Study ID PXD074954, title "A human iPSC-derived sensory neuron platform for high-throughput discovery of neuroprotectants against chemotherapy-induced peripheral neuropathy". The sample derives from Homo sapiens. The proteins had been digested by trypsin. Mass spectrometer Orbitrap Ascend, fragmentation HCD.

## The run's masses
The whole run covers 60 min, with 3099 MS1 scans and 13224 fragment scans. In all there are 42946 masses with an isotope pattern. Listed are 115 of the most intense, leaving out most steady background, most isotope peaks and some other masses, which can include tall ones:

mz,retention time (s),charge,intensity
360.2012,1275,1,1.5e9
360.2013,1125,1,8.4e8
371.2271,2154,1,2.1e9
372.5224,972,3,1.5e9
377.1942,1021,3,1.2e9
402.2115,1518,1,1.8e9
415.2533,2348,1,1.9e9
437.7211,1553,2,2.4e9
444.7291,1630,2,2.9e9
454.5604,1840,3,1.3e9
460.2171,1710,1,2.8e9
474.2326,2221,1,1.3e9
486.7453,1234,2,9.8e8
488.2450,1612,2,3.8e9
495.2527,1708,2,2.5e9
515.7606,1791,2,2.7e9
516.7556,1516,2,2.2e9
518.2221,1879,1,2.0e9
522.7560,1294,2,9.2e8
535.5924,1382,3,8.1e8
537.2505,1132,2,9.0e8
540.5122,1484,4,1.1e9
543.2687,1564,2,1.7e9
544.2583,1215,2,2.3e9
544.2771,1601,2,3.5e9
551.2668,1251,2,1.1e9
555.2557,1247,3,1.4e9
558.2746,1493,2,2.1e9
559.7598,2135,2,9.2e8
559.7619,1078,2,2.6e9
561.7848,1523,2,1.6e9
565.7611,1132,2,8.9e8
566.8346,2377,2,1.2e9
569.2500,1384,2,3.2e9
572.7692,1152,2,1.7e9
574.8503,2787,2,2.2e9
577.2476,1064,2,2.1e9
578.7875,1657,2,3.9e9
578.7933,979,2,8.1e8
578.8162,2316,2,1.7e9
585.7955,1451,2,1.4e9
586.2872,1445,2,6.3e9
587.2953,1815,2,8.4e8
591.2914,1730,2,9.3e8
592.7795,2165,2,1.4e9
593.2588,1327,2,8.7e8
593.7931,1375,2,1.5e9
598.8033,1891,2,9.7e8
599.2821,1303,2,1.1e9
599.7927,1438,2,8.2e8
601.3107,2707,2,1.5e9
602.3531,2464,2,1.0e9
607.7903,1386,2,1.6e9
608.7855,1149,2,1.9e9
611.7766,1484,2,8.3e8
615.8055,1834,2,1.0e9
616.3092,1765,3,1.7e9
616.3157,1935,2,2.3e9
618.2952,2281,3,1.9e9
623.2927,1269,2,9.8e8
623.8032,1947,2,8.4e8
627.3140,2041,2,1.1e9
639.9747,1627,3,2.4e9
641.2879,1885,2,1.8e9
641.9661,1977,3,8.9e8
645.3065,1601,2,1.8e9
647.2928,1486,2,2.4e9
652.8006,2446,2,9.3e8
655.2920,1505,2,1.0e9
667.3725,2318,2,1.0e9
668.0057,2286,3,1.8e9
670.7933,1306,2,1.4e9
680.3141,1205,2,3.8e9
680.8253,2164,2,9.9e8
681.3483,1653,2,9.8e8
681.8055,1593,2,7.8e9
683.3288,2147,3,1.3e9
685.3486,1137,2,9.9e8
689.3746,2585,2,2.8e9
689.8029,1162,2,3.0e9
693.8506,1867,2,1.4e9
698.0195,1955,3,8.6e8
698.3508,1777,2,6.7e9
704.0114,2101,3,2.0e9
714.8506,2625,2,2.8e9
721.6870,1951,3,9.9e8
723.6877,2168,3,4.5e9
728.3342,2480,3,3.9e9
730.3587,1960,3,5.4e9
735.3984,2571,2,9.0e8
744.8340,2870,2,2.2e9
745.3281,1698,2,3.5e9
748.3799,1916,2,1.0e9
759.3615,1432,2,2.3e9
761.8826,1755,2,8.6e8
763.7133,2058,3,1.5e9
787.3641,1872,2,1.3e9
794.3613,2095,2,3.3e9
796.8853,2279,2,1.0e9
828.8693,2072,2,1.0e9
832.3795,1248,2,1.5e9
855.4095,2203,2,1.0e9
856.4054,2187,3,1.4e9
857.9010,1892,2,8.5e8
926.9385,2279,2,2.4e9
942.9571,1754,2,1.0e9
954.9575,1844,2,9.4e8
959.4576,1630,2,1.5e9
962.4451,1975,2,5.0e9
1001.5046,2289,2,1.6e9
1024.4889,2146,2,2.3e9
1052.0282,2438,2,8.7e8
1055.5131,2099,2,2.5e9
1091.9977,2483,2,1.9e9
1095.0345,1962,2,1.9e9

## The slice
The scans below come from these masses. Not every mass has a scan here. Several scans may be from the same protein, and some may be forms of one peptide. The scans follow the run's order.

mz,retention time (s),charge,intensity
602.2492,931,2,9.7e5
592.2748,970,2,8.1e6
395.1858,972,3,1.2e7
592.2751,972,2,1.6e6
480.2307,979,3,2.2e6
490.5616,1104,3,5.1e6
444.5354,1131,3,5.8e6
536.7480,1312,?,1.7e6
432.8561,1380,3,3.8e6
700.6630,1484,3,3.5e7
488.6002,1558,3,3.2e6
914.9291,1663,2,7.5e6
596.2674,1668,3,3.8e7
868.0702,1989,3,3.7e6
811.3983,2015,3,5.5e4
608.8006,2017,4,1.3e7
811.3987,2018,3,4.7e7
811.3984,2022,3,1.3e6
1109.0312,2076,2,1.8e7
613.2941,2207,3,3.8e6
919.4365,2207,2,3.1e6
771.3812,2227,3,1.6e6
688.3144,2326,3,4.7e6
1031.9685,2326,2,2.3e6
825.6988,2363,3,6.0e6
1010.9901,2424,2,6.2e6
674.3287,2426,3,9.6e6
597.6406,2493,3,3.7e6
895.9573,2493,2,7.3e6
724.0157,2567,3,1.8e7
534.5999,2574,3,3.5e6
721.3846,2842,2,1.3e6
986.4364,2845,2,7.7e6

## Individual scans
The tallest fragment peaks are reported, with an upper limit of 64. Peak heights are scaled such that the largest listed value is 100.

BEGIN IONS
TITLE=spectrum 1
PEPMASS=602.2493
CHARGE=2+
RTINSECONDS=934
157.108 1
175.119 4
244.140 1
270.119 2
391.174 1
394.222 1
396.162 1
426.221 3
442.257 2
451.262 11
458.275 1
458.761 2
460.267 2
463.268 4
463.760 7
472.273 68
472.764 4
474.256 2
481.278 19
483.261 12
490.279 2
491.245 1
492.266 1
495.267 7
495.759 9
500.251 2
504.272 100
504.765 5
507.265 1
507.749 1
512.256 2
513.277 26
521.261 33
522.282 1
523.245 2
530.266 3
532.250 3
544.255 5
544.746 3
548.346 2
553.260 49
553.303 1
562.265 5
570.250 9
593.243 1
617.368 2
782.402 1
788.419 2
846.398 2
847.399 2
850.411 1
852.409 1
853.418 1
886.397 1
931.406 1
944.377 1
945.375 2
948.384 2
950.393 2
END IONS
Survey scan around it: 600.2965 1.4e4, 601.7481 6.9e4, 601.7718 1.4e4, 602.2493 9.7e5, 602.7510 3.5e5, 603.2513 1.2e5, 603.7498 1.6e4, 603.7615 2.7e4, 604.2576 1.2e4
Annotated peaks: no assignments
Shortlist: no reliable match

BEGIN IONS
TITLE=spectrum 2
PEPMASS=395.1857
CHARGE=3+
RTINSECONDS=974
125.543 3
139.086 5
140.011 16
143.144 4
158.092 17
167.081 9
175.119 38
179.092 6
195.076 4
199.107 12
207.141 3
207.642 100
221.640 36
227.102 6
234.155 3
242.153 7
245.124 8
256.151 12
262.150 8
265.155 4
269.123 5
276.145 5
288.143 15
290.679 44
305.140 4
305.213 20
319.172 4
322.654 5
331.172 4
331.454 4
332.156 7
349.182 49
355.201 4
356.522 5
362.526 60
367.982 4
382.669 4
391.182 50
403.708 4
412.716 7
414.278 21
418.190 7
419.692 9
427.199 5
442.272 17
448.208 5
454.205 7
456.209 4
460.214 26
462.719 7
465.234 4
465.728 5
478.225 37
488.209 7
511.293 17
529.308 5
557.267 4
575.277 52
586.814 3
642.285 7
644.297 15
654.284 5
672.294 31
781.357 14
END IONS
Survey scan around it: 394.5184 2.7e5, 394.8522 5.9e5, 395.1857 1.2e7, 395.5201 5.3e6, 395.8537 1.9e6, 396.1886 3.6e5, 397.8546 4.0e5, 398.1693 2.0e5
Annotated peaks: 175.12 (y1+ +R) | 262.15 (y2+ +S) | 349.18 (y3+ +S) | 478.23 (y4+ +E) | 575.28 (y5+ +P) | 288.14 (y5++) | 442.27 (b1+ +(+304.21)-H) | 221.64 (b1++) | 305.14 (b2++ +S(+79.97)) | 418.19 (b4++ +PE) | 158.09 (y1-NH3+) | 245.12 (y2-NH3+) | 331.17 (y3-H2O+) | 332.16 (y3-NH3+) | 460.21 (y4-H2O+) | 557.27 (y5-H2O+) | 644.30 (y6-H3PO4+) | 322.65 (y6-H3PO4++) | 511.29 (b2-H3PO4+) | 256.15 (b2-H3PO4++) | 412.72 (b5-H3PO4++) | 414.28 (a1+) | 362.53 (precursor-H3PO4+++) | 199.11 (int. PE-CO) | 227.10 (int. PE) | 305.21 (whole tag)
Shortlist:
  (+304.21)-HS(+79.97)PESSR (99%)
Source protein: Golgi-associated plant pathogenesis-related protein 1 (GLIPR2, Q9H4G4)

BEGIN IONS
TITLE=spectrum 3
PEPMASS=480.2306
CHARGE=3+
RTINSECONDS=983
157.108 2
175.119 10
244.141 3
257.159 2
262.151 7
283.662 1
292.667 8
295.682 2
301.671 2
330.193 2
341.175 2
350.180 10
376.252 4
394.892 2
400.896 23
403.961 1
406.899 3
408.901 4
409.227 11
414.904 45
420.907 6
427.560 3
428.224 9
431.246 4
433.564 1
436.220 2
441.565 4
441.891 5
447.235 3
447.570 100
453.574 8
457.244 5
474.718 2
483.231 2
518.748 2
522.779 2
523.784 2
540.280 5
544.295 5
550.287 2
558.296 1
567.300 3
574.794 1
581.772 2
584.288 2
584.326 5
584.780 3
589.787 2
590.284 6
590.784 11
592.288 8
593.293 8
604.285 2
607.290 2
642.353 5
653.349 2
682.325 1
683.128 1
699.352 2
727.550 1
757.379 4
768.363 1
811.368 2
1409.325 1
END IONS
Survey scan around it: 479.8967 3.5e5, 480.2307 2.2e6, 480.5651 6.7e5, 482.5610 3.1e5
Annotated peaks: 175.12 (y1+ +R) | 262.15 (y2+ +S) | 376.25 (b1+ +(+304.21)-A) | 257.16 (b2++ +H) | 642.35 (b3+ +E) | 757.38 (b4+ +D) | 457.24 (b5++ +R) | 157.11 (y1-H2O+) | 244.14 (y2-H2O+) | 428.22 (y4-H3PO4+) | 584.33 (y5-H3PO4+) | 292.67 (y5-H3PO4++) | 699.35 (y6-H3PO4+) | 350.18 (y6-H3PO4++) | 483.23 (y8-H3PO4++) | 540.28 (b7-H3PO4++) | 447.57 (precursor-H3PO4+++)
Shortlist:
  (+304.21)-AHEDRPS(+79.97)SR (95%)
Source protein: Kin of IRRE-like protein 1 (KIRREL1, Q96J84)

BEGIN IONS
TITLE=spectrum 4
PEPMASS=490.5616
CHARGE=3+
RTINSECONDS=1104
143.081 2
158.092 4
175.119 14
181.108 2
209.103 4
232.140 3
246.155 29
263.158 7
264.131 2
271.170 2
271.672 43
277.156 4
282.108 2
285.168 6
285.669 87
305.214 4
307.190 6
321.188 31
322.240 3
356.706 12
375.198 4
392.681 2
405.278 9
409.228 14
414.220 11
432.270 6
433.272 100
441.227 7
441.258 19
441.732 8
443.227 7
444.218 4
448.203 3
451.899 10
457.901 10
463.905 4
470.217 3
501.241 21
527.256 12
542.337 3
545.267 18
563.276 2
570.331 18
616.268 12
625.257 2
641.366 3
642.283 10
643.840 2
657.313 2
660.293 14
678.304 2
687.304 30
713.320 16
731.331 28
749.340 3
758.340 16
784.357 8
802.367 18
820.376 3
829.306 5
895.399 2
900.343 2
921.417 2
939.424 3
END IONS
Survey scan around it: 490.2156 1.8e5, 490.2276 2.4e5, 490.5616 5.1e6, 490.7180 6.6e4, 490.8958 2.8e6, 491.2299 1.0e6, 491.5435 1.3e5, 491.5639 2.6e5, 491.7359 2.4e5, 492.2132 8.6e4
Annotated peaks: 175.12 (y1+ +R) | 246.16 (y2+ +A) | 375.20 (y3+ +E) | 829.31 (y7+) | 900.34 (y8+ +A) | 433.27 (b1+ +(+304.21)-Q) | 570.33 (b2+ +H) | 285.67 (b2++) | 641.37 (b3+ +A) | 321.19 (b3++) | 356.71 (b4++ +A) | 414.22 (b5++ +D) | 158.09 (y1-NH3+) | 444.22 (y4-H3PO4+) | 545.27 (y5-H3PO4+) | 660.29 (y6-H3PO4+) | 731.33 (y7-H3PO4+) | 802.37 (y8-H3PO4+) | 939.42 (y9-H3PO4+) | 470.22 (y9-H3PO4++) | 277.16 (b2-NH3++) | 405.28 (a1+) | 542.34 (a2+) | 457.90 (precursor-H3PO4+++) | 143.08 (int. AA) | 181.11 (int. HA-CO) | 209.10 (int. HA) | 305.21 (whole tag)
Shortlist:
  (+304.21)-QHAADTS(+79.97)EAR (70%)
  (+304.21)-QHAADT(+79.97)SEAR (25%)
Source protein: SPATS2-like protein (SPATS2L, Q9NUQ6)

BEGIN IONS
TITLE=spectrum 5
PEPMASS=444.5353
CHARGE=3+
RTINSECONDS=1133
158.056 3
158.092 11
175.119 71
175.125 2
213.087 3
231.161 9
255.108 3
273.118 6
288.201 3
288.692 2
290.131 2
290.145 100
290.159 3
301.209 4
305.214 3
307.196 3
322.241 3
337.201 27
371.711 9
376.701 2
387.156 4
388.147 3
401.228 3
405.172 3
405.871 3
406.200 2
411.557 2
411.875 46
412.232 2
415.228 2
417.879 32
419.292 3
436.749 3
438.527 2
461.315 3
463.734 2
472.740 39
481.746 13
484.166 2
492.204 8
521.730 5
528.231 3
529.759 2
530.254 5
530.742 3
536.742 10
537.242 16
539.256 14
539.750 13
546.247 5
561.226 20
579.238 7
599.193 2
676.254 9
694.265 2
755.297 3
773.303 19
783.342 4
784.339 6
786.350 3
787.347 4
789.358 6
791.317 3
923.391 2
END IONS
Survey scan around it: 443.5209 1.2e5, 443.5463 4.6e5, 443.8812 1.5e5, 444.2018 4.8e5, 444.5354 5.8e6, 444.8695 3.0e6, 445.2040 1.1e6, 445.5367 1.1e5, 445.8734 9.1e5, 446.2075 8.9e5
Annotated peaks: 175.12 (y1+ +R) | 290.15 (y2+ +D) | 405.17 (y3+ +D) | 492.20 (y4+ +S) | 461.32 (b1+ +(+304.21)-R) | 231.16 (b1++) | 337.20 (b3++ +PD) | 521.73 (b6++ +S(+79.97)SD) | 579.24 (b7++ +D) | 158.09 (y1-NH3+) | 273.12 (y2-NH3+) | 388.15 (y3-NH3+) | 561.23 (y5-H3PO4+) | 676.25 (y6-H3PO4+) | 773.30 (y7-H3PO4+) | 371.71 (b4-H3PO4++) | 415.23 (b5-H3PO4++) | 472.74 (b6-H3PO4++) | 530.25 (b7-H3PO4++) | 411.88 (precursor-H3PO4+++) | 438.53 (precursor-H2O+++) | 213.09 (int. PD) | 305.21 (whole tag)
Shortlist:
  (+304.21)-RPDS(+79.97)SDDR (99%)
Source protein: Zinc finger RNA-binding protein (ZFR, Q96KR1)

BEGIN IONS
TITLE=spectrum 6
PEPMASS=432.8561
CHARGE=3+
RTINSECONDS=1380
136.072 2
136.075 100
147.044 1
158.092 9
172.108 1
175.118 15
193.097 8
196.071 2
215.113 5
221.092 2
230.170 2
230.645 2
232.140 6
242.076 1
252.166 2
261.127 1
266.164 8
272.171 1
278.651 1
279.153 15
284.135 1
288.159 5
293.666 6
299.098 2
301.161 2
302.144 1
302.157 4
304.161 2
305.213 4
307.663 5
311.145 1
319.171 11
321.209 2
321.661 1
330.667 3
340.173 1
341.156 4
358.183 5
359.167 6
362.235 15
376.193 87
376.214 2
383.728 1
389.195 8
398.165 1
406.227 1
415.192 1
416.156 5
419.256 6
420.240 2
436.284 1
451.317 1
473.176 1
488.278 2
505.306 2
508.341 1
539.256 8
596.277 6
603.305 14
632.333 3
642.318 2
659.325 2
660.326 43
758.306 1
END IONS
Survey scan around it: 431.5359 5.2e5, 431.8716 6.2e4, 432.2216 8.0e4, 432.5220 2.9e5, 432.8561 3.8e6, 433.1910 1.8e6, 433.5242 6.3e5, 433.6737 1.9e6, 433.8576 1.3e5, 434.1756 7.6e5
Annotated peaks: 175.12 (y1+ +R) | 232.14 (y2+ +G) | 319.17 (y3+ +S) | 376.19 (y4+ +G) | 539.26 (y5+ +Y) | 596.28 (y6+ +G) | 362.24 (b1+ +(+304.21)-G) | 419.26 (b2+ +G) | 758.31 (b5+ +S(+79.97)DG) | 158.09 (y1-NH3+) | 215.11 (y2-NH3+) | 301.16 (y3-H2O+) | 302.14 (y3-NH3+) | 358.18 (y4-H2O+) | 359.17 (y4-NH3+) | 261.13 (y5-H2O++) | 488.28 (b3-H3PO4+) | 603.31 (b4-H3PO4+) | 660.33 (b5-H3PO4+) | 193.10 (int. GY-CO) | 221.09 (int. GY) | 136.08 (imm. Y) | 305.21 (whole tag)
Shortlist:
  (+304.21)-GGS(+79.97)DGYGSGR (99%)
Source protein: Heterogeneous nuclear ribonucleoproteins A2/B1 (HNRNPA2B1, P22626)

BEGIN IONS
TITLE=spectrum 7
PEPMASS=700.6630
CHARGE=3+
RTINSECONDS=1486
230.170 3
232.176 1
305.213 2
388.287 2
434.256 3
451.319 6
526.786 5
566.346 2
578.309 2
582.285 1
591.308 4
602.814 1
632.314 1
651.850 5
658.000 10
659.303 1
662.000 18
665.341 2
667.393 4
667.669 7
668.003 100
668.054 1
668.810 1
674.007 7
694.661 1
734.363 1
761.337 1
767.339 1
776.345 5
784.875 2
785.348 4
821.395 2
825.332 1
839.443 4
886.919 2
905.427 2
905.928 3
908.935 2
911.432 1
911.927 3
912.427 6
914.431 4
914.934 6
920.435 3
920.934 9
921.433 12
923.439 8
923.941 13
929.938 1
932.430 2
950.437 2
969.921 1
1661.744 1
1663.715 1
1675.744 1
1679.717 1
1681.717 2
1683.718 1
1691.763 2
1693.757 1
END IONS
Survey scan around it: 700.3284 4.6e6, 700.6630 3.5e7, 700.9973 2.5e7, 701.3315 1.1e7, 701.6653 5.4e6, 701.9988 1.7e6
Annotated peaks: 451.32 (y1+ +K(+304.21)) | 566.35 (y2+ +D) | 667.39 (y3+ +T) | 839.44 (y5+ +GD) | 526.79 (y7++ +GR) | 591.31 (y8++ +E) | 434.26 (b1+ +(+304.21)-E) | 578.31 (b3+ +GS) | 665.34 (b4+ +S) | 825.33 (b13++) | 784.88 (y13-H3PO4++) | 734.36 (b5-H3PO4+) | 821.40 (b6-H3PO4+) | 950.44 (b7-H3PO4+) | 582.29 (b9-H3PO4++) | 776.35 (b13-H3PO4++) | 668.00 (precursor-H3PO4+++) | 694.66 (precursor-H2O+++) | 305.21 (whole tag)
Shortlist:
  (+304.21)-EGSSS(+79.97)SEGRGDTDK(+304.21) (60%)
  (+304.21)-EGSSSS(+79.97)EGRGDTDK(+304.21) (35%)
Source protein: Splicing factor, arginine/serine-rich 19 (SCAF1, Q9H7N4)

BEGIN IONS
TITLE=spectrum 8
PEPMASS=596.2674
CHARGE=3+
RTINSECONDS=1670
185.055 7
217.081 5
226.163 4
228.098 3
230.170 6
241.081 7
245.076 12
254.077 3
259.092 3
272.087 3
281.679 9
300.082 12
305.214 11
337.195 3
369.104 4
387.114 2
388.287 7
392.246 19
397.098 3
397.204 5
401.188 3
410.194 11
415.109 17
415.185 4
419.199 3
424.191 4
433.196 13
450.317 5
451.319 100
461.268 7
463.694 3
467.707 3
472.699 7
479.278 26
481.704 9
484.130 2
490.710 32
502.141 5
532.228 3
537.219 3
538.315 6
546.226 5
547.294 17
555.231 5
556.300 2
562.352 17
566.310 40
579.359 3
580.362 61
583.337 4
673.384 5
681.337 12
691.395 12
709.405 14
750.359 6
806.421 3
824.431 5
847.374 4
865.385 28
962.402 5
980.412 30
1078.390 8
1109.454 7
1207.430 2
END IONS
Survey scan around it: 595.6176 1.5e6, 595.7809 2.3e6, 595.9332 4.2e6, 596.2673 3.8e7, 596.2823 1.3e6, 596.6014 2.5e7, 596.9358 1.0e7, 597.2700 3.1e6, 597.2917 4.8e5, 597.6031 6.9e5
Annotated peaks: 451.32 (y1+ +K(+304.21)) | 226.16 (y1++) | 580.36 (y2+ +E) | 709.41 (y3+ +E) | 824.43 (y4+ +D) | 392.25 (b1+ +(+304.21)-S) | 479.28 (b2+ +S) | 566.31 (b3+ +S) | 681.34 (b4+ +D) | 1078.39 (b7+ +S(+79.97)DD) | 1207.43 (b8+ +E) | 562.35 (y2-H2O+) | 281.68 (y2-H2O++) | 691.40 (y3-H2O+) | 806.42 (y4-H2O+) | 461.27 (b2-H2O+) | 750.36 (b5-H3PO4+) | 865.39 (b6-H3PO4+) | 980.41 (b7-H3PO4+) | 1109.45 (b8-H3PO4+) | 538.32 (a3+) | 217.08 (int. DE-CO) | 241.08 (int. EE-H2O) | 245.08 (int. DE) | 259.09 (int. EE) | 305.21 (whole tag)
Shortlist:
  (+304.21)-SSSDS(+79.97)DDEEK(+304.21) (99%)
Source protein: Pre-mRNA-splicing factor SLU7 (SLU7, O95391)

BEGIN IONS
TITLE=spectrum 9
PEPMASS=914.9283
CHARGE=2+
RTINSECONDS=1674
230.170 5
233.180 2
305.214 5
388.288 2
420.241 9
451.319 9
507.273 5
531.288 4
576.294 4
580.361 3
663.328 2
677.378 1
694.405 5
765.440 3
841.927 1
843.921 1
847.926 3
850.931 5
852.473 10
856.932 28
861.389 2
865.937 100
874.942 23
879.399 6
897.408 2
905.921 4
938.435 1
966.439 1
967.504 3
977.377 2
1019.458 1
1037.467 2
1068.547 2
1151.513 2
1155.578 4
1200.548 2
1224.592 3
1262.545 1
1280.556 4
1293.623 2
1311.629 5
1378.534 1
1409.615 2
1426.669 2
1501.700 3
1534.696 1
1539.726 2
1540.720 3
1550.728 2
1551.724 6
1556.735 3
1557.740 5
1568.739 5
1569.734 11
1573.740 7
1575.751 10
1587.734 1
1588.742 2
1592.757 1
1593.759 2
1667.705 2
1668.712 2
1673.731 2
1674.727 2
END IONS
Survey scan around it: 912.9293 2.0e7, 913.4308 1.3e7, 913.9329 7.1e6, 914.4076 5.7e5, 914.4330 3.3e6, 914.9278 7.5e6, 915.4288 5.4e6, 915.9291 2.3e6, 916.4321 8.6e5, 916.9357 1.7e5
Annotated peaks: 451.32 (y1+ +K(+304.21)) | 580.36 (y2+ +E) | 694.41 (y3+ +N) | 765.44 (y4+ +A) | 852.47 (y5+ +S) | 967.50 (y6+ +D) | 1068.55 (y7+ +T) | 1155.58 (y8+ +S) | 1409.62 (y10+ +SS(+79.97)) | 420.24 (b1+ +(+304.21)-D) | 507.27 (b2+ +S) | 977.38 (b6+) | 1378.53 (b10+) | 677.38 (y3-NH3+) | 1224.59 (y9-H3PO4+) | 1311.63 (y10-H3PO4+) | 576.29 (b3-H3PO4+) | 663.33 (b4-H3PO4+) | 879.40 (b6-H3PO4+) | 966.44 (b7-H3PO4+) | 1037.47 (b8-H3PO4+) | 1151.51 (b9-H3PO4+) | 1280.56 (b10-H3PO4+) | 865.94 (precursor-H3PO4++) | 905.92 (precursor-H2O++) | 305.21 (whole tag)
Shortlist:
  (+304.21)-DSS(+79.97)STDSANEK(+304.21) (95%)
Source protein: SPATS2-like protein (SPATS2L, Q9NUQ6)

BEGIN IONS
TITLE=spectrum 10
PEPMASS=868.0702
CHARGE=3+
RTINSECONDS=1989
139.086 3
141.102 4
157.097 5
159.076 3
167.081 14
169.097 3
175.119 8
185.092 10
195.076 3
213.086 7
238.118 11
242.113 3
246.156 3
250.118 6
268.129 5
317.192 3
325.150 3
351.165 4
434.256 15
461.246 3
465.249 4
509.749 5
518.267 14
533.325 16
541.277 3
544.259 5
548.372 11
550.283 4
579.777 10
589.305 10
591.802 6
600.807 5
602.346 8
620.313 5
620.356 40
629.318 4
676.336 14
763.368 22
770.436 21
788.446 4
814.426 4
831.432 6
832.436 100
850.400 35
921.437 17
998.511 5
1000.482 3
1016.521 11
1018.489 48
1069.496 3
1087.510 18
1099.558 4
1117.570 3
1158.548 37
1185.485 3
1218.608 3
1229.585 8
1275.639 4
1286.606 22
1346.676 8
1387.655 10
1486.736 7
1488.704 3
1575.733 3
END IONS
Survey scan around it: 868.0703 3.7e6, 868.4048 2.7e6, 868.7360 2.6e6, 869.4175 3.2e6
Annotated peaks: 175.12 (y1+ +R) | 246.16 (y2+ +A) | 317.19 (y3+ +A) | 461.25 (y5+ +GS) | 518.27 (y6+ +G) | 589.31 (y7+ +A) | 676.34 (y8+ +S) | 763.37 (y9+ +S) | 850.40 (y10+ +S) | 921.44 (y11+ +A) | 1018.49 (y12+ +P) | 509.75 (y12++) | 1185.49 (y13+ +S(+79.97)) | 434.26 (b1+ +(+304.21)-E) | 533.33 (b2+ +V) | 620.36 (b3+ +S) | 832.44 (b5+ +PD) | 1016.52 (b7+ +PS) | 1117.57 (b8+ +T) | 1218.61 (b9+ +T) | 1275.64 (b10+ +G) | 1346.68 (b11+ +A) | 1000.48 (y12-H2O+) | 1087.51 (y13-H3PO4+) | 544.26 (y13-H3PO4++) | 1158.55 (y14-H3PO4+) | 579.78 (y14-H3PO4++) | 1229.59 (y15-H3PO4+) | 1286.61 (y16-H3PO4+) | 1387.66 (y17-H3PO4+) | 1488.70 (y18-H3PO4+) | 1575.73 (y19-H3PO4+) | 602.35 (b3-H2O+) | 814.43 (b5-H2O+) | 998.51 (b7-H2O+) | 1099.56 (b8-H2O+) | 1486.74 (b13-H3PO4+) | 141.10 (int. PA-CO) | 157.10 (int. SP-CO) | 159.08 (int. TG) | 167.08 (int. SP-H2O) | 169.10 (int. PA) | 185.09 (int. SP) | 213.09 (int. PD)
Shortlist:
  (+304.21)-EVSPDPSTTGAAS(+79.97)PASSSAGGSAAR (99%)
Source protein: Endothelial transcription factor GATA-2 (GATA2, P23769)

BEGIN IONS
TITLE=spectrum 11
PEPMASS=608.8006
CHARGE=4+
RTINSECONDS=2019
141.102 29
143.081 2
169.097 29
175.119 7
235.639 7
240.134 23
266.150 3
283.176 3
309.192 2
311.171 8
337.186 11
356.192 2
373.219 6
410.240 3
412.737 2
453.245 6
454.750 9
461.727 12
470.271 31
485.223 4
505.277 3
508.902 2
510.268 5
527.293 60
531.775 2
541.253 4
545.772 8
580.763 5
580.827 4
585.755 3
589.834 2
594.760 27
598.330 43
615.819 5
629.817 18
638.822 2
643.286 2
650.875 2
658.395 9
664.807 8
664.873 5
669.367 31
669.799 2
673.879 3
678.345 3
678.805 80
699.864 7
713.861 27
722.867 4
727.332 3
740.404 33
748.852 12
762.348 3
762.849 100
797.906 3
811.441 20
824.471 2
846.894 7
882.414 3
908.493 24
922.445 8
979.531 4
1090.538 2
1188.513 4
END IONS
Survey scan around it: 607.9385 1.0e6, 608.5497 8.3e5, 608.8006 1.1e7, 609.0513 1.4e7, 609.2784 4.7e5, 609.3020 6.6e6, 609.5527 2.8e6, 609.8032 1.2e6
Annotated peaks: 175.12 (y1+ +R) | 373.22 (y3+ +PT) | 470.27 (y4+ +P) | 235.64 (y4++) | 527.29 (y5+ +G) | 598.33 (y6+ +A) | 669.37 (y7+ +A) | 740.40 (y8+ +A) | 811.44 (y9+ +A) | 908.49 (y10+ +P) | 454.75 (y10++) | 979.53 (y11+ +A) | 1188.51 (b7+) | 594.76 (b7++) | 643.29 (b8++ +P) | 678.81 (b9++ +A) | 727.33 (b10++ +P) | 762.85 (b11++ +A) | 846.89 (b13++ +PA) | 882.41 (b14++ +A) | 356.19 (y3-NH3+) | 453.25 (y4-NH3+) | 510.27 (y5-NH3+) | 658.40 (b3-H3PO4+) | 922.45 (b5-H3PO4+) | 461.73 (b5-H3PO4++) | 1090.54 (b7-H3PO4+) | 545.77 (b7-H3PO4++) | 585.76 (b7-H2O++) | 629.82 (b9-H3PO4++) | 669.80 (b9-H2O++) | 678.35 (b10-H3PO4++) | 713.86 (b11-H3PO4++) | 797.91 (b13-H3PO4++) | 141.10 (int. PA-CO) | 143.08 (int. AA) | 169.10 (int. PA) | 240.13 (int. APA) | 266.15 (int. PAP) | 311.17 (int. APAA) | 337.19 (int. PAPA) | 505.28 (int. PAPAPA)
Shortlist:
  (+304.21)-QRS(+79.97)PS(+79.97)PAPAPAPAAAAGPPTR (99%)
Source protein: Splicing factor, arginine/serine-rich 19 (SCAF1, Q9H7N4)

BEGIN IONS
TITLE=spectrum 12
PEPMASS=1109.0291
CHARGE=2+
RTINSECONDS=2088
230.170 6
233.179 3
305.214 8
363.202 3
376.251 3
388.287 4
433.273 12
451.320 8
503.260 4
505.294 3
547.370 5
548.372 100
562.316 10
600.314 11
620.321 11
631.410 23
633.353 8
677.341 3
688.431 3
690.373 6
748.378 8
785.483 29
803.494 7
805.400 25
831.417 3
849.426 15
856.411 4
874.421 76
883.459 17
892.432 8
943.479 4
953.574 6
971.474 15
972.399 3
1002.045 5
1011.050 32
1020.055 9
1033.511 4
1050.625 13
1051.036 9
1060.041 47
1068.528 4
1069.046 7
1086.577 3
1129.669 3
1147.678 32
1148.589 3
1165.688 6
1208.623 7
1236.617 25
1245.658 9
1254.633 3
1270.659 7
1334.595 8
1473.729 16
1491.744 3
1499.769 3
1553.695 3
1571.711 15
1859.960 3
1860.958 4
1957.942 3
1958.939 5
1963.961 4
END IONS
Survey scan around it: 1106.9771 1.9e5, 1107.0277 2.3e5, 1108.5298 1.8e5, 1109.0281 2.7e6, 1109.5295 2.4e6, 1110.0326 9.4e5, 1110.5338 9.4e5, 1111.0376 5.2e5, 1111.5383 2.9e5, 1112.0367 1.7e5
Annotated peaks: 451.32 (y1+ +K(+304.21)) | 548.37 (y2+ +P) | 883.46 (y5+ +PGT(+79.97)) | 1245.66 (y9+) | 433.27 (b1+ +(+304.21)-Q) | 562.32 (b2+ +E) | 633.35 (b3+ +A) | 690.37 (b4+ +G) | 805.40 (b5+ +D) | 972.40 (b6+ +S(+79.97)) | 1334.60 (b10+) | 631.41 (y3-H3PO4+) | 688.43 (y4-H3PO4+) | 785.48 (y5-H3PO4+) | 953.57 (y7-H3PO4+) | 1050.63 (y8-H3PO4+) | 1147.68 (y9-H3PO4+) | 874.42 (b6-H3PO4+) | 971.47 (b7-H3PO4+) | 1068.53 (b8-H3PO4+) | 1236.62 (b10-H3PO4+) | 1571.71 (b13-H3PO4+) | 1060.04 (precursor-H3PO4++) | 363.20 (int. PPPA) | 305.21 (whole tag)
Shortlist:
  (+304.21)-QEAGDS(+79.97)PPPAPGT(+79.97)PK(+304.21) (99%)
Source protein: Transcription initiation factor TFIID subunit 6 (TAF6, P49848)

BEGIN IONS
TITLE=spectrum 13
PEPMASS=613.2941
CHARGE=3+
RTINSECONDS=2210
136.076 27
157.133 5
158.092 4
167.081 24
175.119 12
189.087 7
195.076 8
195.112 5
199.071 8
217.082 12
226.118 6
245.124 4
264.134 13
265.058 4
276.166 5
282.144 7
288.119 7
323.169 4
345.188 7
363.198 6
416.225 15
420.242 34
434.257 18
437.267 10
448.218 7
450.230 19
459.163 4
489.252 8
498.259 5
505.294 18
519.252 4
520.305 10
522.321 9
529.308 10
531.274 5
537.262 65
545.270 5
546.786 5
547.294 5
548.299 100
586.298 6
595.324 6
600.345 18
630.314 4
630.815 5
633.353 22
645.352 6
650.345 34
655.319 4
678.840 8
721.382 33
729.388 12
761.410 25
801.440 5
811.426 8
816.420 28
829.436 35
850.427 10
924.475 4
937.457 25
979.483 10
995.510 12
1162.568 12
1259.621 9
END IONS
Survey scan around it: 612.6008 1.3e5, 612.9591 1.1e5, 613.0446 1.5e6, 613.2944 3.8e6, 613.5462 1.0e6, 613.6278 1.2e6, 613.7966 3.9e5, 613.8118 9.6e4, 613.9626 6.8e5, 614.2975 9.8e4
Annotated peaks: 175.12 (y1+ +R) | 276.17 (y2+ +T) | 434.26 (b1+ +(+304.21)-E) | 505.29 (b2+ +A) | 633.35 (b3+ +Q) | 761.41 (b4+ +Q) | 924.48 (b5+ +Y) | 158.09 (y1-NH3+) | 345.19 (y3-H3PO4+) | 416.23 (y4-H3PO4+) | 529.31 (y5-H3PO4+) | 600.35 (y6-H3PO4+) | 729.39 (y7-H3PO4+) | 816.42 (y8-H3PO4+) | 979.48 (y9-H3PO4+) | 288.12 (int. SEA) | 136.08 (imm. Y)
Shortlist:
  (+304.21)-EAQQYSEALAS(+79.97)TR (95%)
Source protein: Golgi-associated plant pathogenesis-related protein 1 (GLIPR2, Q9H4G4)

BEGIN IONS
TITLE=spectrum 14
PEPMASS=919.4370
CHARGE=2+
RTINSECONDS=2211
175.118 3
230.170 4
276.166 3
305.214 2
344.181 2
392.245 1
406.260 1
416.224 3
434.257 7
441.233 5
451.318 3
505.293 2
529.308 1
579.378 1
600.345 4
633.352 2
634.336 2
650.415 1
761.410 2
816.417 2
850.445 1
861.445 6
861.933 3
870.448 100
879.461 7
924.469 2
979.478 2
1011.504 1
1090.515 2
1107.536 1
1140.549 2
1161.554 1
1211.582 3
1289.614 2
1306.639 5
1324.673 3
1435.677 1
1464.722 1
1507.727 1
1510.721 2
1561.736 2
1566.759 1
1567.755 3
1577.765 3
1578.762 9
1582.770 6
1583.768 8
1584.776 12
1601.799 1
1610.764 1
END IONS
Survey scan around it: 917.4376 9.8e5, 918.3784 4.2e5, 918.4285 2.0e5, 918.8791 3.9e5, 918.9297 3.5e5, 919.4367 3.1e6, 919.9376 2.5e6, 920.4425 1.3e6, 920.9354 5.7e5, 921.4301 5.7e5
Same neutral mass as scan 13, at another charge and at about the same time. The peaks in common include that scan's b1+, b2+, b3+, b4+, b5+, y1+ and y2+.
Annotated peaks: 175.12 (y1+ +R) | 276.17 (y2+ +T) | 434.26 (b1+ +(+304.21)-E) | 505.29 (b2+ +A) | 633.35 (b3+ +Q) | 761.41 (b4+ +Q) | 924.47 (b5+ +Y) | 1011.50 (b6+ +S) | 1140.55 (b7+ +E) | 1211.58 (b8+ +A) | 1324.67 (b9+ +L) | 416.22 (y4-H3PO4+) | 529.31 (y5-H3PO4+) | 600.35 (y6-H3PO4+) | 816.42 (y8-H3PO4+) | 979.48 (y9-H3PO4+) | 1107.54 (y10-H3PO4+) | 1464.72 (b11-H3PO4+) | 406.26 (a1+) | 870.45 (precursor-H3PO4++) | 305.21 (whole tag)
Shortlist:
  (+304.21)-EAQQYSEALAS(+79.97)TR (98%)
Source protein: Golgi-associated plant pathogenesis-related protein 1 (GLIPR2, Q9H4G4)

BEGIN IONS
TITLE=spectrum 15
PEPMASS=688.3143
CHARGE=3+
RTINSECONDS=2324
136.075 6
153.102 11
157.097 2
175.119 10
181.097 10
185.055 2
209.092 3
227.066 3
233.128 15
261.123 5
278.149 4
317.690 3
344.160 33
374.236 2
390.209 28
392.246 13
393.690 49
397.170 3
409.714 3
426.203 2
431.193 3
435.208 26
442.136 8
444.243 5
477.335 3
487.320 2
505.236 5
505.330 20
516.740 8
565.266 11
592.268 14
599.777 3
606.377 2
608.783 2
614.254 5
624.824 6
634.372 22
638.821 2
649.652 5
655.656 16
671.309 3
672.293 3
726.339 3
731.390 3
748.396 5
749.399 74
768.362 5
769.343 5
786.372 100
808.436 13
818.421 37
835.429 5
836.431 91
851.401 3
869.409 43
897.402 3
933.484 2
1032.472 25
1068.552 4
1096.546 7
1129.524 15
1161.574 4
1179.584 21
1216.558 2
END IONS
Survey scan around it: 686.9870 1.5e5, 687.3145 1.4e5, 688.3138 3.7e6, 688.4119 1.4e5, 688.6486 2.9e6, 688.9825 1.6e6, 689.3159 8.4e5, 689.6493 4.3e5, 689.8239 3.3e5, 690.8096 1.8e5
Annotated peaks: 175.12 (y1+ +R) | 390.21 (y3+ +SQ) | 505.24 (y4+ +D) | 592.27 (y5+ +S) | 786.37 (y7+ +PP) | 393.69 (y7++) | 614.25 (y10++ +PYT(+79.97)) | 392.25 (b1+ +(+304.21)-S) | 505.33 (b2+ +L) | 634.37 (b3+ +E) | 749.40 (b4+ +D) | 836.43 (b5+ +S) | 933.48 (b6+ +P) | 1096.55 (b7+ +Y) | 671.31 (y6-H2O+) | 672.29 (y6-NH3+) | 768.36 (y7-H2O+) | 769.34 (y7-NH3+) | 869.41 (y8-H3PO4+) | 435.21 (y8-H3PO4++) | 1032.47 (y9-H3PO4+) | 516.74 (y9-H3PO4++) | 1129.52 (y10-H3PO4+) | 565.27 (y10-H3PO4++) | 1216.56 (y11-H3PO4+) | 608.78 (y11-H3PO4++) | 487.32 (b2-H2O+) | 731.39 (b4-H2O+) | 818.42 (b5-H2O+) | 1179.58 (b8-H3PO4+) | 477.34 (a2+) | 606.38 (a3+) | 808.44 (a5+) | 1068.55 (a7+) | 655.66 (precursor-H3PO4+++) | 233.13 (int. PY-CO) | 261.12 (int. PY) | 397.17 (int. PPSD) | 442.14 (int. PYT(+79.97)) | 136.08 (imm. Y)
Shortlist:
  (+304.21)-SLEDSPYT(+79.97)PPSDSQR (99%)
Source protein: WD repeat-containing protein 17 (WDR17, Q8IZU2)

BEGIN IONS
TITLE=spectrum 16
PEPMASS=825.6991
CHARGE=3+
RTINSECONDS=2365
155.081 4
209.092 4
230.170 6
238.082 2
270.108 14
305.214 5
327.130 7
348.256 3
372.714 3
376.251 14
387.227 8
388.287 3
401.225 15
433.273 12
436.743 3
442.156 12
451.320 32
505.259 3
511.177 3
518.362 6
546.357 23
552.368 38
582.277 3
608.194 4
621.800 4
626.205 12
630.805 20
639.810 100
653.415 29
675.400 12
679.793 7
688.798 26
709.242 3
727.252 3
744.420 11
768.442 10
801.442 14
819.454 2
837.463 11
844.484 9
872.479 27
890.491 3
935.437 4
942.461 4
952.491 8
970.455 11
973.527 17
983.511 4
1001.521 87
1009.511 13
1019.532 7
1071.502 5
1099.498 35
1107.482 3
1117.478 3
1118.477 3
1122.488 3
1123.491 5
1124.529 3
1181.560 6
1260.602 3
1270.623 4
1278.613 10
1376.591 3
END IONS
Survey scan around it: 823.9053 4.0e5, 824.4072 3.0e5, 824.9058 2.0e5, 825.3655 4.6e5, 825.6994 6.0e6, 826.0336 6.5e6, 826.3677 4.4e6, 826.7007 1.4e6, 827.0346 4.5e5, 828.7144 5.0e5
Annotated peaks: 451.32 (y1+ +K(+304.21)) | 552.37 (y2+ +T) | 653.42 (y3+ +T) | 768.44 (y4+ +D) | 935.44 (y5+ +S(+79.97)) | 1107.48 (y7+ +GD) | 1376.59 (y10+ +PGD) | 688.80 (y10++) | 376.25 (b1+ +(+304.21)-A) | 433.27 (b2+ +G) | 546.36 (b3+ +L) | 675.40 (b4+ +E) | 970.46 (b7+ +S(+79.97)GA) | 1099.50 (b8+ +E) | 837.46 (y5-H3PO4+) | 952.49 (y6-H3PO4+) | 1009.51 (y7-H3PO4+) | 505.26 (y7-H3PO4++) | 1124.53 (y8-H3PO4+) | 1181.56 (y9-H3PO4+) | 1278.61 (y10-H3PO4+) | 639.81 (y10-H3PO4++) | 679.79 (y10-H2O++) | 744.42 (b5-H3PO4+) | 801.44 (b6-H3PO4+) | 872.48 (b7-H3PO4+) | 1001.52 (b8-H3PO4+) | 1270.62 (b11-H3PO4+) | 348.26 (a1+) | 518.36 (a3+) | 942.46 (a7+) | 1071.50 (a8+) | 155.08 (int. PG) | 270.11 (int. PGD) | 327.13 (int. PGDG) | 442.16 (int. PGDGD) | 305.21 (whole tag)
Shortlist:
  (+304.21)-AGLES(+79.97)GAEPGDGDS(+79.97)DTTK(+304.21) (99%)
Source protein: H/ACA ribonucleoprotein complex subunit DKC1 (DKC1, O60832)

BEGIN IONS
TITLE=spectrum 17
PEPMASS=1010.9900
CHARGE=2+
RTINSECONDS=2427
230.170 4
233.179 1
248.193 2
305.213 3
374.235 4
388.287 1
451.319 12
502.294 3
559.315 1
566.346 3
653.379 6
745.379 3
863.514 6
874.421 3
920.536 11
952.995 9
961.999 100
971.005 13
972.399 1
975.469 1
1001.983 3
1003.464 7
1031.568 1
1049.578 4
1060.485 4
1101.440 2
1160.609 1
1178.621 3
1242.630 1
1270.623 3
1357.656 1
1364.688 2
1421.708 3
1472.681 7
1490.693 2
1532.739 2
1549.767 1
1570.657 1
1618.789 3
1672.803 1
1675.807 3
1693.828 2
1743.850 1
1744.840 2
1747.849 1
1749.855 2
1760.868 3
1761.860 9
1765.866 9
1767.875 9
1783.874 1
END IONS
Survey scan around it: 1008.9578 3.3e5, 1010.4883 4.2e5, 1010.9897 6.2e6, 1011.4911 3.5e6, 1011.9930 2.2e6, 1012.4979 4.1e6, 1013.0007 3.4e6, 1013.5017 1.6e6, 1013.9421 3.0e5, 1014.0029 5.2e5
Annotated peaks: 451.32 (y1+ +K(+304.21)) | 566.35 (y2+ +D) | 653.38 (y3+ +S) | 863.51 (y5+ +PL) | 920.54 (y6+ +G) | 1049.58 (y7+ +E) | 1178.62 (y8+ +E) | 1364.69 (y10+ +GE) | 1421.71 (y11+ +G) | 1549.77 (y12+ +Q) | 972.40 (b6+) | 1101.44 (b7+ +E) | 1570.66 (b12+) | 1031.57 (y7-H2O+) | 1160.61 (y8-H2O+) | 1532.74 (y12-NH3+) | 502.29 (b2-H3PO4+) | 559.32 (b3-H3PO4+) | 745.38 (b5-H3PO4+) | 874.42 (b6-H3PO4+) | 1003.46 (b7-H3PO4+) | 1060.49 (b8-H3PO4+) | 1270.62 (b10-H3PO4+) | 1357.66 (b11-H3PO4+) | 1472.68 (b12-H3PO4+) | 962.00 (precursor-H3PO4++) | 1001.98 (precursor-H2O++) | 305.21 (whole tag)
Shortlist:
  (+304.21)-S(+79.97)QGGEEEGPLSDK(+304.21) (99%)
Source protein: Repressor of RNA polymerase III transcription MAF1 homolog (MAF1, Q9H063)

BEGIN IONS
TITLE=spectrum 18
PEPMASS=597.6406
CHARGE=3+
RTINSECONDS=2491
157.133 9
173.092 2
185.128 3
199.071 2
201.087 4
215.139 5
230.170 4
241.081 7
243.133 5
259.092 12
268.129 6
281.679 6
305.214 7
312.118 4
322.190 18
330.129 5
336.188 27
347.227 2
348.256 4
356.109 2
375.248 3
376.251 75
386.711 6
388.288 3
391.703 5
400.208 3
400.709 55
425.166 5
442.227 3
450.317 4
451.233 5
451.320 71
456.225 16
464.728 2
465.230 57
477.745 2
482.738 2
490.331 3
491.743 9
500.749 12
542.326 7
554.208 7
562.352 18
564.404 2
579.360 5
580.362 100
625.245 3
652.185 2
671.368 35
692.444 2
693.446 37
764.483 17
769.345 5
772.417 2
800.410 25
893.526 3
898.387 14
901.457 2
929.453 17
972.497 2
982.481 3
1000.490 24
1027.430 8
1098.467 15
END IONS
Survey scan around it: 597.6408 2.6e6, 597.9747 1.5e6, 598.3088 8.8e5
Annotated peaks: 451.32 (y1+ +K(+304.21)) | 580.36 (y2+ +E) | 693.45 (y3+ +L) | 347.23 (y3++) | 764.48 (y4+ +A) | 893.53 (y5+ +E) | 376.25 (b1+ +(+304.21)-A) | 769.35 (b4+ +PS(+79.97)E) | 898.39 (b5+ +E) | 1027.43 (b6+ +E) | 1098.47 (b7+ +A) | 562.35 (y2-H2O+) | 281.68 (y2-H2O++) | 542.33 (b3-H3PO4+) | 671.37 (b4-H3PO4+) | 800.41 (b5-H3PO4+) | 929.45 (b6-H3PO4+) | 1000.49 (b7-H3PO4+) | 348.26 (a1+) | 157.13 (int. AL-CO) | 173.09 (int. EA-CO) | 185.13 (int. AL) | 201.09 (int. EA) | 215.14 (int. LE-CO) | 241.08 (int. EE-H2O) | 243.13 (int. LE) | 259.09 (int. EE) | 312.12 (int. EEA-H2O) | 330.13 (int. EEA) | 652.19 (int. PS(+79.97)EEE) | 305.21 (whole tag)
Shortlist:
  (+304.21)-APS(+79.97)EEEALEK(+304.21) (99%)
Source protein: Probable ATP-dependent RNA helicase DHX34 (DHX34, Q14147)

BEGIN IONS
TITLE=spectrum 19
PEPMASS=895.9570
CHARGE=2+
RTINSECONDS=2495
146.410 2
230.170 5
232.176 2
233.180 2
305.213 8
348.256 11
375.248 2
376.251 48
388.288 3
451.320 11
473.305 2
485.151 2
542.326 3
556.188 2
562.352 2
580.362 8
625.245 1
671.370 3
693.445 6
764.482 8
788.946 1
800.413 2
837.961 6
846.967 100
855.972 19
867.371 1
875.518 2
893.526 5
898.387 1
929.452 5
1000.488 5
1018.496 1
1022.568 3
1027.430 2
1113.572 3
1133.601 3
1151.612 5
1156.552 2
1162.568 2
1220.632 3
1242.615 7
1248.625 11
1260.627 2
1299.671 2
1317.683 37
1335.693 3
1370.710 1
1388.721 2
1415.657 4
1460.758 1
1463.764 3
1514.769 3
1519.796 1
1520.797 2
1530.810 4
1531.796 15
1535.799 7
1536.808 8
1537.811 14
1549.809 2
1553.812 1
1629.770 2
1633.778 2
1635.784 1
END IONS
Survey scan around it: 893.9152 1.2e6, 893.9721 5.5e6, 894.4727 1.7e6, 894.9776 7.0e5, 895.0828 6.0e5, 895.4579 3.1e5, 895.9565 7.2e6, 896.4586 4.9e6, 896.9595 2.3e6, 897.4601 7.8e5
The same neutral mass as scan 18, at another charge and at about the same time. Recurring here: that scan's b1+, b5+, b6+, y1+, y2+, y3+, y4+ and y5+.
Annotated peaks: 451.32 (y1+ +K(+304.21)) | 580.36 (y2+ +E) | 693.45 (y3+ +L) | 764.48 (y4+ +A) | 893.53 (y5+ +E) | 1022.57 (y6+ +E) | 1151.61 (y7+ +E) | 1415.66 (y9+ +PS(+79.97)) | 376.25 (b1+ +(+304.21)-A) | 473.31 (b2+ +P) | 898.39 (b5+ +S(+79.97)EE) | 1027.43 (b6+ +E) | 562.35 (y2-H2O+) | 875.52 (y5-H2O+) | 1133.60 (y7-H2O+) | 1220.63 (y8-H3PO4+) | 1317.68 (y9-H3PO4+) | 542.33 (b3-H3PO4+) | 671.37 (b4-H3PO4+) | 800.41 (b5-H3PO4+) | 929.45 (b6-H3PO4+) | 1000.49 (b7-H3PO4+) | 1113.57 (b8-H3PO4+) | 1242.62 (b9-H3PO4+) | 348.26 (a1+) | 846.97 (precursor-H3PO4++) | 305.21 (whole tag)
Shortlist:
  (+304.21)-APS(+79.97)EEEALEK(+304.21) (99%)
Source protein: Probable ATP-dependent RNA helicase DHX34 (DHX34, Q14147)

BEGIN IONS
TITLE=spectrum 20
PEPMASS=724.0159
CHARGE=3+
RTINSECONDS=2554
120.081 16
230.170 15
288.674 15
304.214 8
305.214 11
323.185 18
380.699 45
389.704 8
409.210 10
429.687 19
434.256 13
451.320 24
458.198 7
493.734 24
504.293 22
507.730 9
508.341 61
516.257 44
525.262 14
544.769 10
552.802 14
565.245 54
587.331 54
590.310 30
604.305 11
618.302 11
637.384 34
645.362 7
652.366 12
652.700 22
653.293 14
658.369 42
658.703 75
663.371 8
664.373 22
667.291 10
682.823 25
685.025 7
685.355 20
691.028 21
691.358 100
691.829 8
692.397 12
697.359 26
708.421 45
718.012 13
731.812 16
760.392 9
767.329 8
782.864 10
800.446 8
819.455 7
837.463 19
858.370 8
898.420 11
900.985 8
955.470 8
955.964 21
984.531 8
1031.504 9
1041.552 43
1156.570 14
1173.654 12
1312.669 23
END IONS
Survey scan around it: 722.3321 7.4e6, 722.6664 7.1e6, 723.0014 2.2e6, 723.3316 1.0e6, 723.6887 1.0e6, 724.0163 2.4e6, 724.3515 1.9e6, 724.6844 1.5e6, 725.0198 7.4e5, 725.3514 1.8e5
Annotated peaks: 451.32 (y1+ +K(+304.21)) | 508.34 (y2+ +G) | 637.38 (y3+ +E) | 708.42 (y4+ +A) | 837.46 (y5+ +E) | 984.53 (y6+ +F) | 1041.55 (y7+ +G) | 1156.57 (y8+ +D) | 1312.67 (y10+ +GV) | 288.67 (b2++ +(+304.21)-RD) | 858.37 (b4+ +S(+79.97)D) | 429.69 (b4++) | 458.20 (b5++ +G) | 507.73 (b6++ +V) | 565.25 (b7++ +D) | 667.29 (b9++ +GF) | 731.81 (b10++ +E) | 767.33 (b11++ +A) | 819.46 (y5-H2O+) | 645.36 (b3-H3PO4+) | 323.19 (b3-H3PO4++) | 760.39 (b4-H3PO4+) | 380.70 (b4-H3PO4++) | 409.21 (b5-H3PO4++) | 1031.50 (b7-H3PO4+) | 516.26 (b7-H3PO4++) | 544.77 (b8-H3PO4++) | 618.30 (b9-H3PO4++) | 682.82 (b10-H3PO4++) | 782.86 (b12-H3PO4++) | 691.36 (precursor-H3PO4+++) | 718.01 (precursor-H2O+++) | 120.08 (imm. F) | 305.21 (whole tag)
Shortlist:
  (+304.21)-RDS(+79.97)DGVDGFEAEGK(+304.21) (99%)
Source protein: Zinc finger RNA-binding protein (ZFR, Q96KR1)

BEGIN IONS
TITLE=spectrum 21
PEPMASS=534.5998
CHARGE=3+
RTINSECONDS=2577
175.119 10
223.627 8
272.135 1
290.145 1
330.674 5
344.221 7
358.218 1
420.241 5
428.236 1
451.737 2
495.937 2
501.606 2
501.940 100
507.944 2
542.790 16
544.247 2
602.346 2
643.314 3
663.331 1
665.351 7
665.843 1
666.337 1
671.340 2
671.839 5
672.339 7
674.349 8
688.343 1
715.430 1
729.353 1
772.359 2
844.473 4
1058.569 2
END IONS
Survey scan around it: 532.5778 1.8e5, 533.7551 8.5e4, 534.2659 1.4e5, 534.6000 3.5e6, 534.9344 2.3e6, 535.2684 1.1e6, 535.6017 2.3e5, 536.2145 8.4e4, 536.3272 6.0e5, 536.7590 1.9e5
Annotated peaks: 175.12 (y1+ +R) | 290.15 (y2+ +D) | 223.63 (y3++ +R) | 330.67 (y5++ +VD) | 451.74 (y7++ +LE) | 420.24 (b1+ +(+304.21)-D) | 272.14 (y2-H2O+) | 428.24 (y3-H2O+) | 544.25 (y4-NH3+) | 643.31 (y5-NH3+) | 772.36 (y6-NH3+) | 542.79 (y9-H3PO4++) | 602.35 (b3-H3PO4+) | 715.43 (b4-H3PO4+) | 844.47 (b5-H3PO4+) | 1058.57 (b7-H3PO4+) | 665.35 (b9-H3PO4++) | 501.94 (precursor-H3PO4+++)
Shortlist:
  (+304.21)-DLS(+79.97)LEVDRDR (99%)
Source protein: E3 ubiquitin-protein ligase UBR5 (UBR5, O95071)

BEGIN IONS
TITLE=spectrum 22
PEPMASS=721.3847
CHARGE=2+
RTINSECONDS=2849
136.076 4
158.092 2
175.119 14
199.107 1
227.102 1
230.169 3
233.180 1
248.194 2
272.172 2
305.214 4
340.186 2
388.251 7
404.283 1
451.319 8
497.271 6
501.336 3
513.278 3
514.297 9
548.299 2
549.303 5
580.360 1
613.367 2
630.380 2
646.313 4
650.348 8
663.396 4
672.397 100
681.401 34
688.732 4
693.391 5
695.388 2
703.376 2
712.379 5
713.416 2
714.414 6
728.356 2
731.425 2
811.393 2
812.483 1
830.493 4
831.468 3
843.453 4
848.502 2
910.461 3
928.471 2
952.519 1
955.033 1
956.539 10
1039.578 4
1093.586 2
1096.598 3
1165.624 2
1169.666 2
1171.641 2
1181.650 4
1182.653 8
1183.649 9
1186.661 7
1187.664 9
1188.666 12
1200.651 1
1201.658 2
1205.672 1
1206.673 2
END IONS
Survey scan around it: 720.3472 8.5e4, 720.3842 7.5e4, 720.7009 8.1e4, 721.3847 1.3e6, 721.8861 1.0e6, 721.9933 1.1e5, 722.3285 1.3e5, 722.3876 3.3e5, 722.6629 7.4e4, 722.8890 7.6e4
Annotated peaks: 175.12 (y1+ +R) | 514.30 (y4+ +PLE) | 613.37 (y5+ +V) | 714.41 (y6+ +T) | 843.45 (y7+ +E) | 956.54 (y8+ +L) | 728.36 (b3+ +(+304.21)-T(+79.97)LE) | 928.47 (b5+ +TV) | 158.09 (y1-NH3+) | 497.27 (y4-NH3+) | 501.34 (b2-H3PO4+) | 630.38 (b3-H3PO4+) | 731.43 (b4-H3PO4+) | 811.39 (b4-H2O+) | 830.49 (b5-H3PO4+) | 910.46 (b5-H2O+) | 1169.67 (b8-H3PO4+) | 672.40 (precursor-H3PO4++) | 712.38 (precursor-H2O++) | 340.19 (int. PLE) | 305.21 (whole tag)
Shortlist:
  (+304.21)-T(+79.97)LETVPLER (99%)
Source protein: Heterogeneous nuclear ribonucleoproteins A2/B1 (HNRNPA2B1, P22626)

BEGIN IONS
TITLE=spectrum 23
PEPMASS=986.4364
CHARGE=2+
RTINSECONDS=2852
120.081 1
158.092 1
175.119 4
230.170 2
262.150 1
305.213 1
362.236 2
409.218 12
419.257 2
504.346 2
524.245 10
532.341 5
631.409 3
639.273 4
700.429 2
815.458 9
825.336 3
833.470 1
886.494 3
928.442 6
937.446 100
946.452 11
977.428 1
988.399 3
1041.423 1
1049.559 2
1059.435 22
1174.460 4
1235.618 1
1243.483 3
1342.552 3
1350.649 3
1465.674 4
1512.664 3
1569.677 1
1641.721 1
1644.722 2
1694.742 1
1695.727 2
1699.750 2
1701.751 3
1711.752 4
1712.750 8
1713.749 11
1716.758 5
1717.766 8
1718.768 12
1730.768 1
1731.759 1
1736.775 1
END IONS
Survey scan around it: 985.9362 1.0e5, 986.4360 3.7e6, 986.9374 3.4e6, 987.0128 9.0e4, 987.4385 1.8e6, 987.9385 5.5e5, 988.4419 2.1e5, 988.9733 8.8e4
Annotated peaks: 175.12 (y1+ +R) | 262.15 (y2+ +S) | 409.22 (y3+ +F) | 524.25 (y4+ +D) | 639.27 (y5+ +D) | 825.34 (y7+ +GE) | 988.40 (y8+ +Y) | 1059.44 (y9+ +A) | 1174.46 (y10+ +D) | 362.24 (b1+ +(+304.21)-G) | 419.26 (b2+ +G) | 532.34 (b3+ +L) | 631.41 (b4+ +V) | 158.09 (y1-NH3+) | 1041.42 (y9-H2O+) | 1243.48 (y11-H3PO4+) | 1342.55 (y12-H3PO4+) | 1512.66 (y14-H3PO4+) | 700.43 (b5-H3PO4+) | 815.46 (b6-H3PO4+) | 886.49 (b7-H3PO4+) | 1049.56 (b8-H3PO4+) | 1235.62 (b10-H3PO4+) | 1350.65 (b11-H3PO4+) | 1465.67 (b12-H3PO4+) | 504.35 (a3+) | 937.45 (precursor-H3PO4++) | 977.43 (precursor-H2O++) | 120.08 (imm. F) | 305.21 (whole tag)
Shortlist:
  (+304.21)-GGLVS(+79.97)DAYGEDDFSR (99%)
Source protein: SAP30-binding protein (SAP30BP, Q9UHR5)

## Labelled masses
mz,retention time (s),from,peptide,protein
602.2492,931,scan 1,unknown,-
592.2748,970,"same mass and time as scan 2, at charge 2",(+304.21)-HS(+79.97)PESSR,GLIPR2
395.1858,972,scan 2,(+304.21)-HS(+79.97)PESSR,GLIPR2
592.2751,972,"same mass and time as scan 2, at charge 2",(+304.21)-HS(+79.97)PESSR,GLIPR2
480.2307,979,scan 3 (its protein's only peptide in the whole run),(+304.21)-AHEDRPS(+79.97)SR,KIRREL1 (rests on one peptide)
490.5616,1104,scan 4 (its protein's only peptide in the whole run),(+304.21)-QHAADTS(+79.97)EAR (site uncertain),SPATS2L (rests on one peptide)
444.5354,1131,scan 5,(+304.21)-RPDS(+79.97)SDDR,ZFR
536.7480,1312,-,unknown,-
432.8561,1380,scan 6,(+304.21)-GGS(+79.97)DGYGSGR,HNRNPA2B1
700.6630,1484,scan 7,(+304.21)-EGSSS(+79.97)SEGRGDTDK(+304.21) (site uncertain),SCAF1
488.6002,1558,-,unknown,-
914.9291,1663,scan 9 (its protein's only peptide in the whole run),(+304.21)-DSS(+79.97)STDSANEK(+304.21),SPATS2L (rests on one peptide)
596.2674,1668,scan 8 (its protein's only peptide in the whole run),(+304.21)-SSSDS(+79.97)DDEEK(+304.21),SLU7 (rests on one peptide)
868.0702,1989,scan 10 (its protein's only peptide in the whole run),(+304.21)-EVSPDPSTTGAAS(+79.97)PASSSAGGSAAR,GATA2 (rests on one peptide)
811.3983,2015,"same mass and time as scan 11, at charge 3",(+304.21)-QRS(+79.97)PS(+79.97)PAPAPAPAAAAGPPTR,SCAF1
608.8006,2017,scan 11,(+304.21)-QRS(+79.97)PS(+79.97)PAPAPAPAAAAGPPTR,SCAF1
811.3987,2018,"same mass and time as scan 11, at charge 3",(+304.21)-QRS(+79.97)PS(+79.97)PAPAPAPAAAAGPPTR,SCAF1
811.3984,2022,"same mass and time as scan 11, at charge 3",(+304.21)-QRS(+79.97)PS(+79.97)PAPAPAPAAAAGPPTR,SCAF1
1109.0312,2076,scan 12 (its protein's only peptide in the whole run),(+304.21)-QEAGDS(+79.97)PPPAPGT(+79.97)PK(+304.21),TAF6 (rests on one peptide)
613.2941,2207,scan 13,(+304.21)-EAQQYSEALAS(+79.97)TR,GLIPR2
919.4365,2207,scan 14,(+304.21)-EAQQYSEALAS(+79.97)TR,GLIPR2
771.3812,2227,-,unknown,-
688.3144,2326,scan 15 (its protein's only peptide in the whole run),(+304.21)-SLEDSPYT(+79.97)PPSDSQR,WDR17 (rests on one peptide)
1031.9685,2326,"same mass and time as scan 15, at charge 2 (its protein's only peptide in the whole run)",(+304.21)-SLEDSPYT(+79.97)PPSDSQR,WDR17 (rests on one peptide)
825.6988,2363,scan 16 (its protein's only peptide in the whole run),(+304.21)-AGLES(+79.97)GAEPGDGDS(+79.97)DTTK(+304.21),DKC1 (rests on one peptide)
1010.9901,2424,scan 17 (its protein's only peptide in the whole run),(+304.21)-S(+79.97)QGGEEEGPLSDK(+304.21),MAF1 (rests on one peptide)
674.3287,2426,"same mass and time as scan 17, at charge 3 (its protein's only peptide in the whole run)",(+304.21)-S(+79.97)QGGEEEGPLSDK(+304.21),MAF1 (rests on one peptide)
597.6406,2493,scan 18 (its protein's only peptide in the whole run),(+304.21)-APS(+79.97)EEEALEK(+304.21),DHX34 (rests on one peptide)
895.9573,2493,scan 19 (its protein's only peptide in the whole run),(+304.21)-APS(+79.97)EEEALEK(+304.21),DHX34 (rests on one peptide)
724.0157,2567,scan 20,(+304.21)-RDS(+79.97)DGVDGFEAEGK(+304.21),ZFR
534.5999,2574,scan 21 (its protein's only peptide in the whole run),(+304.21)-DLS(+79.97)LEVDRDR,UBR5 (rests on one peptide)
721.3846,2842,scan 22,(+304.21)-T(+79.97)LETVPLER,HNRNPA2B1
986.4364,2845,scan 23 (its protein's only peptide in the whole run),(+304.21)-GGLVS(+79.97)DAYGEDDFSR,SAP30BP (rests on one peptide)

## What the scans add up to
- Scans 2, 13 and 14: 2 peptides of Golgi-associated plant pathogenesis-related protein 1 (GLIPR2, Q9H4G4). These scans cover residues 38-50 and 54-60 of its 154 residues.
- Scans 4 and 9: 2 peptides of SPATS2-like protein (SPATS2L, Q9NUQ6). These scans cover residues 114-124 and 512-521 of its 558 residues.
- Scans 5 and 20: 2 peptides of Zinc finger RNA-binding protein (ZFR, Q96KR1). These scans cover residues 718-725 and 1052-1065 of its 1074 residues.
- Scans 6 and 22: 2 peptides of Heterogeneous nuclear ribonucleoproteins A2/B1 (HNRNPA2B1, P22626). These scans cover residues 4-12 and 229-238 of its 353 residues.
- Scans 7 and 11: 2 peptides of Splicing factor, arginine/serine-rich 19 (SCAF1, Q9H7N4). These scans cover residues 496-516 and 1193-1206 of its 1312 residues.